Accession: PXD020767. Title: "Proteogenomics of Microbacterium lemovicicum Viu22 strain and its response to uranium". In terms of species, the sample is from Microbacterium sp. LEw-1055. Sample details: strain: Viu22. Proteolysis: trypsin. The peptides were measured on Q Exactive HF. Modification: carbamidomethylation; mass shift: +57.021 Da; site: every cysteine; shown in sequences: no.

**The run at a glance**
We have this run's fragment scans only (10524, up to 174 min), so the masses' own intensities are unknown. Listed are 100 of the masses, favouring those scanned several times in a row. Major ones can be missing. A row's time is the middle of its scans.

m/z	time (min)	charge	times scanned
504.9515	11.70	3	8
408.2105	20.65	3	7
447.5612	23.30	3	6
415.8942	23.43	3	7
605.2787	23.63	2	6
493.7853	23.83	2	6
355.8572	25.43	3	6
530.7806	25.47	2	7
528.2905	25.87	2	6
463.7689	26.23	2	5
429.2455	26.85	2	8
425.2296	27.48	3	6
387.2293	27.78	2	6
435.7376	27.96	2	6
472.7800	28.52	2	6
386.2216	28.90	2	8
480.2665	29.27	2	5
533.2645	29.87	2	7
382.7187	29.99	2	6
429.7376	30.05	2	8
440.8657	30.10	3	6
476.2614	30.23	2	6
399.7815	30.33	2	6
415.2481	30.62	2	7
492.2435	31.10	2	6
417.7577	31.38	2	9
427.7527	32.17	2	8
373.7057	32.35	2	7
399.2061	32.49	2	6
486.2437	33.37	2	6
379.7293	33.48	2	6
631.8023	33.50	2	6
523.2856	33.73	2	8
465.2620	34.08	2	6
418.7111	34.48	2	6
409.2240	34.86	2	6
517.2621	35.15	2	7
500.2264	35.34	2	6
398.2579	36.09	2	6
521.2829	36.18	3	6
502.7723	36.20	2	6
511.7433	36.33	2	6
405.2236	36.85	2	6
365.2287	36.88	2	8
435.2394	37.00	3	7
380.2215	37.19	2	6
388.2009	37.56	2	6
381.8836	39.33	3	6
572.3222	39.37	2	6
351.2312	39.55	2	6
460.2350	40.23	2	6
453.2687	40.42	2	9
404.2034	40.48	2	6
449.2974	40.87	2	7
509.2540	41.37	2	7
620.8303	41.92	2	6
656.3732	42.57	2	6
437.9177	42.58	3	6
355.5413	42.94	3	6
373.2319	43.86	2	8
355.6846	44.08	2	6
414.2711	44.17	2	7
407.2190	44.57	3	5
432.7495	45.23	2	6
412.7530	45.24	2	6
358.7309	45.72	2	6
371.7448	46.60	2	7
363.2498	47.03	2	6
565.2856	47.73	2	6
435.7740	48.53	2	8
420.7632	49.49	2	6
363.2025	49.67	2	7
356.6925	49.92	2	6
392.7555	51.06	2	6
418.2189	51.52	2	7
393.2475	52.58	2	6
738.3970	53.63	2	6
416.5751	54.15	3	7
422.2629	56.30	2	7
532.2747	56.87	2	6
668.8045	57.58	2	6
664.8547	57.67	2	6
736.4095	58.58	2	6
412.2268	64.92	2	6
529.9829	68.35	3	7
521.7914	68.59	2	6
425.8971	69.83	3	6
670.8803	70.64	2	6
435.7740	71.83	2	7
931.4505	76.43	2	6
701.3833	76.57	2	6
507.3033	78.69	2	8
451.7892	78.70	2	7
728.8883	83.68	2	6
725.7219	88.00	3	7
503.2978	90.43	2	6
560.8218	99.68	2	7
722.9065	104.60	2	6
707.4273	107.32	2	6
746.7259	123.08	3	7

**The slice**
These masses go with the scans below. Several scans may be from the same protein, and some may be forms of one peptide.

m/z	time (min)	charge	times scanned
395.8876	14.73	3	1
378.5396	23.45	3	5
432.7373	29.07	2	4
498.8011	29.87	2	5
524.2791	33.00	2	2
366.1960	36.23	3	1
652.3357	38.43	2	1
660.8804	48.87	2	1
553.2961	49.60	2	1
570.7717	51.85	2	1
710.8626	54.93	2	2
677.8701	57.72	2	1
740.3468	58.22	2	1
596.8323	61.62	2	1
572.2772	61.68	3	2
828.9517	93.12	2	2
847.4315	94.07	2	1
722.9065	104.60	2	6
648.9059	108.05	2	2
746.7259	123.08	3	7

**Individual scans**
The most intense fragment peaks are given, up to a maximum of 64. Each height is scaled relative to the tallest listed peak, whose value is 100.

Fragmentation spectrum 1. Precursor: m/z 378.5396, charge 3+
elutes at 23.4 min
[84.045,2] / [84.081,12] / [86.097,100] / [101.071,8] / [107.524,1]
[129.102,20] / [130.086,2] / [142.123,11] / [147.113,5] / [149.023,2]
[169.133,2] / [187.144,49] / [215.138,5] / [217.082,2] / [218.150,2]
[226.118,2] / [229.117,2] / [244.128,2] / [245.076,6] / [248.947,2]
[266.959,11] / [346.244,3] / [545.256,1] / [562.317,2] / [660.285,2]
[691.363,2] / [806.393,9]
Identified fragments:
| m/z | ion |
|---|---|
| 147.113 | y1 +K |
| 218.150 | y2 +A |
| 346.244 | y3 +K |
| 562.317 | y5 +TD |
| 691.363 | y6 +E |
| 806.393 | y7 +D |
| 215.138 | b2 +IT |
| 129.102 | y1-H2O |
| 130.086 | y1-NH3 |
| 187.144 | a2 |
| 217.082 | internal-TD |
| 229.117 | internal-ID |
| 244.128 | internal-DK |
| 245.076 | internal-DE |
| 84.045 | E-H2O immonium |
| 84.081 | K-NH3 immonium |
| 86.097 | L/I immonium |
Assignment: ITIDETDKAK 0.99

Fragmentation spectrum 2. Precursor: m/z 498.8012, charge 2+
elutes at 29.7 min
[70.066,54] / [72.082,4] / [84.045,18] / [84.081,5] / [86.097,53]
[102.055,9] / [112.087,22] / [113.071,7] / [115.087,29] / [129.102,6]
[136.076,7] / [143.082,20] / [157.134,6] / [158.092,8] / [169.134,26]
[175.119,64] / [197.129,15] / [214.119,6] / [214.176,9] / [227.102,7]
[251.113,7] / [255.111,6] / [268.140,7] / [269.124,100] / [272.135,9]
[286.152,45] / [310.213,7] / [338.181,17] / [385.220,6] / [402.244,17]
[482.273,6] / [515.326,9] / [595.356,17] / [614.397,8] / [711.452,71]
Identified fragments:
| m/z | ion |
|---|---|
| 175.119 | y1 +R |
| 402.244 | y3 +LN |
| 515.326 | y4 +L |
| 614.397 | y5 +V |
| 711.452 | y6 +P |
| 286.152 | b2 +ER |
| 482.273 | b4 +PV |
| 595.356 | b5 +L |
| 158.092 | y1-NH3 |
| 272.135 | y2-NH3 |
| 385.220 | y3-NH3 |
| 268.140 | b2-H2O |
| 269.124 | b2-NH3 |
| 102.055 | a1 |
| 169.134 | internal-PV-CO |
| 197.129 | internal-PV |
| 310.213 | internal-PVL |
| 70.066 | P immonium |
| 72.082 | V immonium |
| 84.045 | E-H2O immonium |
| 86.097 | L/I immonium |
| 112.087 | R-NH3 immonium |
Assignment: ERPVLLNR 0.99

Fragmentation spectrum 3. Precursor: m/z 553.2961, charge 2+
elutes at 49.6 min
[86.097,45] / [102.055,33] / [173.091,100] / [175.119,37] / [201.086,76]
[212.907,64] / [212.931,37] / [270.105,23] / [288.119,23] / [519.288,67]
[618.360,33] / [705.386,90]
Identified fragments:
| m/z | ion |
|---|---|
| 175.119 | y1 +R |
| 519.288 | y5 |
| 618.360 | y6 +V |
| 705.386 | y7 +S |
| 201.086 | b2 +AE |
| 288.119 | b3 +S |
| 270.105 | b3-H2O |
| 173.091 | a2 |
| 86.097 | L/I immonium |
| 102.055 | E immonium |
Assignment: AESLSVGLSSR 0.99

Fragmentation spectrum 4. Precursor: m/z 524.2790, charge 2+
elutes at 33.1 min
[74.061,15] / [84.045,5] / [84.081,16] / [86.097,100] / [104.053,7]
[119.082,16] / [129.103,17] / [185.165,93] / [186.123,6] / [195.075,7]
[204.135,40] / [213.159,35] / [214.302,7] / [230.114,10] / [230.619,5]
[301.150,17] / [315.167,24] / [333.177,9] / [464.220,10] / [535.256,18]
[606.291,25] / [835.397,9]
Identified fragments:
| m/z | ion |
|---|---|
| 204.135 | y2 +GK |
| 333.177 | y3 +E |
| 464.220 | y4 +M |
| 535.256 | y5 +A |
| 606.291 | y6 +A |
| 835.397 | y8 +TQ |
| 213.159 | b2 +VL |
| 129.103 | y1-H2O |
| 186.123 | y2-H2O |
| 315.167 | y3-H2O |
| 185.165 | a2 |
| 230.114 | internal-TQ |
| 301.150 | internal-TQA |
| 74.061 | T immonium |
| 84.045 | E-H2O immonium |
| 84.081 | K-NH3 immonium |
| 86.097 | L/I immonium |
| 104.053 | M immonium |
Assignment: VLTQAAMEGK 0.99

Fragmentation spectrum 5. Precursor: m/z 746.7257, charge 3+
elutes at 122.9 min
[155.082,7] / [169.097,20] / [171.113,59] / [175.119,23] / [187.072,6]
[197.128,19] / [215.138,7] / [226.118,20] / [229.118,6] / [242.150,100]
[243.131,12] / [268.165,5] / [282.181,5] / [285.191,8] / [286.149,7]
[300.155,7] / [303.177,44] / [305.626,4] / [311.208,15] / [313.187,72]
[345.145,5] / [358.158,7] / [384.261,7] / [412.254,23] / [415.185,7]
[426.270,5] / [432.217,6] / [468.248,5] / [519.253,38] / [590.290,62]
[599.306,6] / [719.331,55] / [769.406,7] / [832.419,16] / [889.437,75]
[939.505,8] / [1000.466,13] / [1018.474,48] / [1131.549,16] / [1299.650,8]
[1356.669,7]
Identified fragments:
| m/z | ion |
|---|---|
| 175.119 | y1 +R |
| 303.177 | y2 +Q |
| 432.217 | y3 +E |
| 519.253 | y4 +S |
| 590.290 | y5 +A |
| 719.331 | y6 +E |
| 832.419 | y7 +L |
| 889.437 | y8 +G |
| 1018.474 | y9 +E |
| 1131.549 | y10 +I |
| 1299.650 | y12 +PA |
| 1356.669 | y13 +G |
| 171.113 | b2 +AV |
| 242.150 | b3 +A |
| 313.187 | b4 +A |
| 412.254 | b5 +V |
| 769.406 | b8 +IDE |
| 939.505 | b10 +LG |
| 286.149 | y2-NH3 |
| 1000.466 | y9-H2O |
| 285.191 | a4 |
| 384.261 | a5 |
| 155.082 | internal-GP |
| 169.097 | internal-PA |
| 187.072 | internal-EG |
| 215.138 | internal-EL-CO |
| 226.118 | internal-GPA |
| 229.118 | internal-ID |
| 243.131 | internal-EL |
| 268.165 | internal-LGP |
| 282.181 | internal-PAI |
| 300.155 | internal-ELG |
| 358.158 | internal-IDE |
| 415.185 | internal-DELG |
| 468.248 | internal-PAIEG |
Assignment: AVAAVIDELGPAIEGLEASEQR 0.99

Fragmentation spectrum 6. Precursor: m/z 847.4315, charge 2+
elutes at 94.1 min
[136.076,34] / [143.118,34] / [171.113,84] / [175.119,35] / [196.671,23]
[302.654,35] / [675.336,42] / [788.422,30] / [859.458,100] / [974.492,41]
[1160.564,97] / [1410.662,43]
Identified fragments:
| m/z | ion |
|---|---|
| 175.119 | y1 +R |
| 675.336 | y6 |
| 788.422 | y7 +L |
| 859.458 | y8 +A |
| 974.492 | y9 +D |
| 1160.564 | y10 +W |
| 1410.662 | y12 +SY |
| 171.113 | b2 +VA |
| 143.118 | a2 |
| 136.076 | Y immonium |
Assignment: VAISYWDALGNETVR 0.99

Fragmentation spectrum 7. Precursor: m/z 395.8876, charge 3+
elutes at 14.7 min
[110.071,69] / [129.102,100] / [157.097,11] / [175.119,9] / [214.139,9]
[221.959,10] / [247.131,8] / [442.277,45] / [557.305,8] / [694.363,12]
Identified fragments:
| m/z | ion |
|---|---|
| 175.119 | y1 +R |
| 442.277 | y4 +PVA |
| 557.305 | y5 +D |
| 694.363 | y6 +H |
| 157.097 | b2 +GV |
| 129.102 | a2 |
| 110.071 | H immonium |
Assignment: GVVVHHDPVAR 0.99

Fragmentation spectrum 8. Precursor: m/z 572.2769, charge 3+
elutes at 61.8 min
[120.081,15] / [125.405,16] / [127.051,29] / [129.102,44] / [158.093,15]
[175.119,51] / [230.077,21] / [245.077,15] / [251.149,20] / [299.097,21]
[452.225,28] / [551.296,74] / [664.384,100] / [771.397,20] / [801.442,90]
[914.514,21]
Identified fragments:
| m/z | ion |
|---|---|
| 175.119 | y1 +R |
| 452.225 | y3 +YN |
| 551.296 | y4 +V |
| 664.384 | y5 +L |
| 801.442 | y6 +H |
| 914.514 | y7 +I |
| 230.077 | b3 +GGD |
| 158.093 | y1-NH3 |
| 245.077 | internal-DE |
| 251.149 | internal-IH |
Assignment: GGDNGGVDEIHLVYNR 0.90

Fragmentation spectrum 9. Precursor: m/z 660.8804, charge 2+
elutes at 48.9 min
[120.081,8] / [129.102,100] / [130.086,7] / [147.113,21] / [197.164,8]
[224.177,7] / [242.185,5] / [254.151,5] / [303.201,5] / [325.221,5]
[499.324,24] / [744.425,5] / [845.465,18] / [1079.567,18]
Identified fragments:
| m/z | ion |
|---|---|
| 147.113 | y1 +K |
| 303.201 | y3 +GV |
| 499.324 | y5 +PV |
| 744.425 | y8 +GST |
| 845.465 | y9 +T |
| 1079.567 | y11 +SF |
| 242.185 | b2 +KL |
| 129.102 | y1-H2O |
| 130.086 | y1-NH3 |
| 224.177 | b2-H2O |
| 254.151 | internal-PVG |
| 120.081 | F immonium |
Assignment: KLSFTGSTPVGVK 0.99

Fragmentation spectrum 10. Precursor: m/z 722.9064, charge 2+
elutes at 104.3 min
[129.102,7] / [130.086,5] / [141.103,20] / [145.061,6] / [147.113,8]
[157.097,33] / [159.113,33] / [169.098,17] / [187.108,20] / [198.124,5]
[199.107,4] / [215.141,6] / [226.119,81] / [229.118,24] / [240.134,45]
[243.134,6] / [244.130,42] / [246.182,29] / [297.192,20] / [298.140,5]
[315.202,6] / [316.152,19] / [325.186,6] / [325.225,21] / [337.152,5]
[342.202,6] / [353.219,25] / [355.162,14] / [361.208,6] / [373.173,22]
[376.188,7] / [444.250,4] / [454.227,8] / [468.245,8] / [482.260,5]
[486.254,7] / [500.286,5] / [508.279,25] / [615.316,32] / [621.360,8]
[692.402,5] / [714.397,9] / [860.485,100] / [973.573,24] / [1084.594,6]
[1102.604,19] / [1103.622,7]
Identified fragments:
| m/z | ion |
|---|---|
| 147.113 | y1 +K |
| 246.182 | y2 +V |
| 361.208 | y3 +D |
| 508.279 | y4 +F |
| 621.360 | y5 +I |
| 692.402 | y6 +A |
| 860.485 | y8 +PA |
| 973.573 | y9 +L |
| 1102.604 | y10 +E |
| 157.097 | b2 +VG |
| 244.130 | b3 +S |
| 1084.594 | b11 |
| 130.086 | y1-NH3 |
| 226.119 | b3-H2O |
| 325.186 | b4-H2O |
| 454.227 | b5-H2O |
| 129.102 | a2 |
| 714.397 | precursor-NH3++ |
| 141.103 | internal-PA-CO |
| 145.061 | internal-GS |
| 159.113 | internal-SV-CO |
| 169.098 | internal-PA |
| 187.108 | internal-SV |
| 215.141 | internal-EL-CO |
| 229.118 | internal-VE |
| 240.134 | internal-PAA |
| 243.134 | internal-EL |
| 298.140 | internal-SVE-H2O |
| 316.152 | internal-SVE |
| 342.202 | internal-VEL |
| 353.219 | internal-LPAA |
| 373.173 | internal-GSVE |
| 376.188 | internal-IFD |
| 500.286 | internal-PAAIF |
| 615.316 | internal-PAAIFD |
Assignment: VGSVELPAAIFDVK 0.99

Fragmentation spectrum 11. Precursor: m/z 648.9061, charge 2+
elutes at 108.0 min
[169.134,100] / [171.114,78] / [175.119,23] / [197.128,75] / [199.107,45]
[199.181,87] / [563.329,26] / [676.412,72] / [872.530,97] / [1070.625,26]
Identified fragments:
| m/z | ion |
|---|---|
| 175.119 | y1 +R |
| 563.329 | y5 |
| 676.412 | y6 +L |
| 872.530 | y8 +PV |
| 1070.625 | y10 +PT |
| 199.181 | a2 |
| 169.134 | internal-PV-CO |
| 171.114 | internal-AV |
| 197.128 | internal-PV |
| 199.107 | internal-PT |
Assignment: LLPTPVLAFAVR 0.90

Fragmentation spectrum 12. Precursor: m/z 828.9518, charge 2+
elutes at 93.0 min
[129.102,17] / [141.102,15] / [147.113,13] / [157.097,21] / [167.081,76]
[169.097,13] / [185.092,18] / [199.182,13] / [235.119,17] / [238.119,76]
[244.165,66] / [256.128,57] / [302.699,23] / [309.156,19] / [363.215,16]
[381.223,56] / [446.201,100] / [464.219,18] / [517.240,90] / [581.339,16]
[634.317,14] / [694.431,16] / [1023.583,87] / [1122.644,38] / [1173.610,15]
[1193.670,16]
Identified fragments:
| m/z | ion |
|---|---|
| 147.113 | y1 +K |
| 244.165 | y2 +P |
| 381.223 | y3 +H |
| 581.339 | y5 +TV |
| 694.431 | y6 +L |
| 1023.583 | y9 +SEI |
| 1122.644 | y10 +V |
| 464.219 | b5 |
| 634.317 | b7 +AV |
| 129.102 | y1-H2O |
| 363.215 | y3-H2O |
| 446.201 | b5-H2O |
| 517.240 | b6-H2O |
| 141.102 | internal-PA-CO |
| 157.097 | internal-PS-CO |
| 167.081 | internal-PS-H2O |
| 169.097 | internal-PA |
| 185.092 | internal-PS |
| 235.119 | internal-HP |
| 238.119 | internal-APS-H2O |
| 256.128 | internal-APS |
Assignment: (pyro)-QPAPSAVSEILTVHPK 0.98

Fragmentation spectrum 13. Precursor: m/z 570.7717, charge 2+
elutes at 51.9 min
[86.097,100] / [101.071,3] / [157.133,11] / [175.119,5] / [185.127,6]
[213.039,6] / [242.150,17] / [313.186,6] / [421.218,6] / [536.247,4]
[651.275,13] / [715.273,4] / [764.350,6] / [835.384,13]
Identified fragments:
| m/z | ion |
|---|---|
| 175.119 | y1 +R |
| 715.273 | y5 |
| 242.150 | b3 +GAI |
| 313.186 | b4 +A |
| 421.218 | y3-CH4SO |
| 536.247 | y4-CH4SO |
| 651.275 | y5-CH4SO |
| 101.071 | a2 |
| 157.133 | internal-AI-CO |
| 185.127 | internal-AI |
| 86.097 | L/I immonium |
Assignment: GAIAIDDYM(ox)R 0.90

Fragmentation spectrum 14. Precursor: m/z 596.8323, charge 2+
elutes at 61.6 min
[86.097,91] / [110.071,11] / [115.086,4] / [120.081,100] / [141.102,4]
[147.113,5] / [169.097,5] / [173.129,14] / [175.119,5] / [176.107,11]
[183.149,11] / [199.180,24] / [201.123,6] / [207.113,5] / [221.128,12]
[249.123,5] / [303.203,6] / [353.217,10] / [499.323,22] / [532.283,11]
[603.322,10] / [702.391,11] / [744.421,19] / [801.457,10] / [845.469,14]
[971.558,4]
Compared with scan 9, the neutral mass is about 128.10 Da lighter. The peaks in common include that scan's y1, y3, y5, y8 and y9.
Identified fragments:
| m/z | ion |
|---|---|
| 147.113 | y1 +K |
| 303.203 | y3 +GV |
| 499.323 | y5 +PV |
| 744.421 | y8 +GST |
| 845.469 | y9 +T |
| 201.123 | b2 +LS |
| 173.129 | a2 |
| 221.128 | internal-FT-CO |
| 249.123 | internal-FT |
| 353.217 | internal-PVGV |
| 86.097 | L/I immonium |
| 120.081 | F immonium |
Assignment: LSFTGSTPVGVK 0.99

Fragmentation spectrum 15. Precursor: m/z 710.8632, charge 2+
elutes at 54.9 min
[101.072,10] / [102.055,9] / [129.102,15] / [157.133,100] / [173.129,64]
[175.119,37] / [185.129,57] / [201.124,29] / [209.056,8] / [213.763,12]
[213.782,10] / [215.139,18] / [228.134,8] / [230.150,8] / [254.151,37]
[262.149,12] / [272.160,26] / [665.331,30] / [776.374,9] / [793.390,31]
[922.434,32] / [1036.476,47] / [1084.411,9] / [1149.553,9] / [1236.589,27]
Identified fragments:
| m/z | ion |
|---|---|
| 175.119 | y1 +R |
| 262.149 | y2 +S |
| 665.331 | y5 +FQQ |
| 793.390 | y6 +Q |
| 922.434 | y7 +E |
| 1036.476 | y8 +N |
| 1149.553 | y9 +I |
| 1236.589 | y10 +S |
| 185.129 | b2 +AI |
| 272.160 | b3 +S |
| 776.374 | y6-NH3 |
| 254.151 | b3-H2O |
| 157.133 | a2 |
| 173.129 | internal-IS-CO |
| 201.124 | internal-IS |
| 228.134 | internal-IN |
| 101.072 | Q immonium |
| 102.055 | E immonium |
Assignment: AISINEQFQQSR 0.99

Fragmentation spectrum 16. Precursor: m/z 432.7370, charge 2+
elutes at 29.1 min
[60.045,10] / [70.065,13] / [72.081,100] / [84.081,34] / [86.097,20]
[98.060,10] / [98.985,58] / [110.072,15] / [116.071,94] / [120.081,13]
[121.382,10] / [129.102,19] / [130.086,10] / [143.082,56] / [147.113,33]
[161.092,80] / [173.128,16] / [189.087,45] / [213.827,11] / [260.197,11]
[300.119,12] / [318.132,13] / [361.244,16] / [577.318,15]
Identified fragments:
| m/z | ion |
|---|---|
| 147.113 | y1 +K |
| 260.197 | y2 +L |
| 361.244 | y3 +T |
| 577.318 | y5 +TD |
| 189.087 | b2 +ST |
| 129.102 | y1-H2O |
| 130.086 | y1-NH3 |
| 60.045 | a1 |
| 161.092 | a2 |
| 300.119 | internal-TDT-H2O |
| 318.132 | internal-TDT |
| 72.081 | V immonium |
| 84.081 | K-NH3 immonium |
| 86.097 | L/I immonium |
Assignment: STVTDTLK 0.99

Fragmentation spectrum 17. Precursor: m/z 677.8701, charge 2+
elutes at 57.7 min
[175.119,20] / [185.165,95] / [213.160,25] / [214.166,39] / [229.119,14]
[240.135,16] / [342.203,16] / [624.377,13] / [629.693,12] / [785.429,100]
Identified fragments:
| m/z | ion |
|---|---|
| 175.119 | y1 +R |
| 785.429 | y7 |
| 213.160 | b2 +IV |
| 342.203 | b3 +E |
| 185.165 | a2 |
| 229.119 | internal-VE |
Assignment: IVELDPAQSVQR 0.90

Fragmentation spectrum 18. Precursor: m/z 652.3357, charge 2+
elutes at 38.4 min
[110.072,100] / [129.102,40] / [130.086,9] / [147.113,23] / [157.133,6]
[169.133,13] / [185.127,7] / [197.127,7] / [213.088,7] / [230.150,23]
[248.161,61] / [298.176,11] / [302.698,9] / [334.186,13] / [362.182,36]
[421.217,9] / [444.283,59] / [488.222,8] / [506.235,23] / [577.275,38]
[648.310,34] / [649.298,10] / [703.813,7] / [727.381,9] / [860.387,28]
Identified fragments:
| m/z | ion |
|---|---|
| 147.113 | y1 +K |
| 248.161 | y2 +T |
| 444.283 | y4 +PV |
| 362.182 | b3 +(pyro)-QIH |
| 506.235 | b5 +SG |
| 577.275 | b6 +A |
| 648.310 | b7 +A |
| 860.387 | b9 +PD |
| 129.102 | y1-H2O |
| 130.086 | y1-NH3 |
| 230.150 | y2-H2O |
| 488.222 | b5-H2O |
| 197.127 | a2 |
| 334.186 | a3 |
| 213.088 | internal-PD |
| 298.176 | internal-PVT |
| 110.072 | H immonium |
Assignment: (pyro)-QIHSGAAPDPVTK 0.99

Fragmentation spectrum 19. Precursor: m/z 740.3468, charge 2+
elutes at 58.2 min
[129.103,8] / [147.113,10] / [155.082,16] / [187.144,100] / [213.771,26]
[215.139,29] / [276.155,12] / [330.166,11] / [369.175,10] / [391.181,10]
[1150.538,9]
Identified fragments:
| m/z | ion |
|---|---|
| 147.113 | y1 +K |
| 276.155 | y2 +E |
| 391.181 | y3 +D |
| 215.139 | b2 +TL |
| 330.166 | b3 +D |
| 129.103 | y1-H2O |
| 187.144 | a2 |
| 155.082 | internal-PG |
| 369.175 | internal-DPGV |
Assignment: TLDPGVDYEVDEK 0.90

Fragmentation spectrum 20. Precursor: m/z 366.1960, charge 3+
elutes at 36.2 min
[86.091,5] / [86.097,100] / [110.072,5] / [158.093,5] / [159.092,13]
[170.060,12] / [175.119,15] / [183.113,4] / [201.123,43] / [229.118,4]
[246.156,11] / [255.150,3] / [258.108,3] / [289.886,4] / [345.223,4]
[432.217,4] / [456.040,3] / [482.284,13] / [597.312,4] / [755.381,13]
Identified fragments:
| m/z | ion |
|---|---|
| 175.119 | y1 +R |
| 246.156 | y2 +A |
| 345.223 | y3 +V |
| 482.284 | y4 +H |
| 597.312 | y5 +D |
| 755.381 | y7 +GT |
| 229.118 | b2 +ID |
| 158.093 | y1-NH3 |
| 201.123 | a2 |
| 86.097 | L/I immonium |
| 110.072 | H immonium |
Assignment: IDLGTDHVAR 0.99

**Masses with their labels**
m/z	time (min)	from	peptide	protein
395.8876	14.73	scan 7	GVVVHHDPVAR	-
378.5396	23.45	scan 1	ITIDETDKAK	rpoC
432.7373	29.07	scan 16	STVTDTLK	-
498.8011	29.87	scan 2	ERPVLLNR	rpoC
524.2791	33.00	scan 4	VLTQAAMEGK	rpoC
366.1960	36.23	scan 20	IDLGTDHVAR	-
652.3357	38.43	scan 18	(pyro)-QIHSGAAPDPVTK	Bifunctional o-acetylhomoserine/o-acetylserine sulfhydrylase (A0AAJ5SJU6)
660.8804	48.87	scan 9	KLSFTGSTPVGVK	Succinate-semialdehyde dehydrogenase (A0A147F2Q1)
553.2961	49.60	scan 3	AESLSVGLSSR	-
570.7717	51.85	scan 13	GAIAIDDYM(ox)R	-
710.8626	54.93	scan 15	AISINEQFQQSR	-
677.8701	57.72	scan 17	IVELDPAQSVQR	-
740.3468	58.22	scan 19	TLDPGVDYEVDEK	-
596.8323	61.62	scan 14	LSFTGSTPVGVK	Succinate-semialdehyde dehydrogenase (A0A147F2Q1)
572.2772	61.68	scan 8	GGDNGGVDEIHLVYNR	-
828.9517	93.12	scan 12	(pyro)-QPAPSAVSEILTVHPK	-
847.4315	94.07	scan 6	VAISYWDALGNETVR	-
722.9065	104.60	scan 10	VGSVELPAAIFDVK	-
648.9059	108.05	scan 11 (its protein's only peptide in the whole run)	LLPTPVLAFAVR	Phospho-sugar mutase (A0ACD4B9X1) (rests on one peptide)
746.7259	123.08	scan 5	AVAAVIDELGPAIEGLEASEQR	-

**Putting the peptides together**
- Scans 1, 2 and 4: 3 peptides of DNA-directed RNA polymerase subunit beta' (rpoC, A0A4Y3QLJ9, Microbacterium testaceum). These scans cover residues 493-500, 1038-1047 and 1205-1214 of its 1291 residues.
- Scans 9 and 14: 2 peptides of Succinate-semialdehyde dehydrogenase (RSA3_17190, A0A147F2Q1, Microbacterium testaceum). These scans cover residues 233-245 of its 490 residues.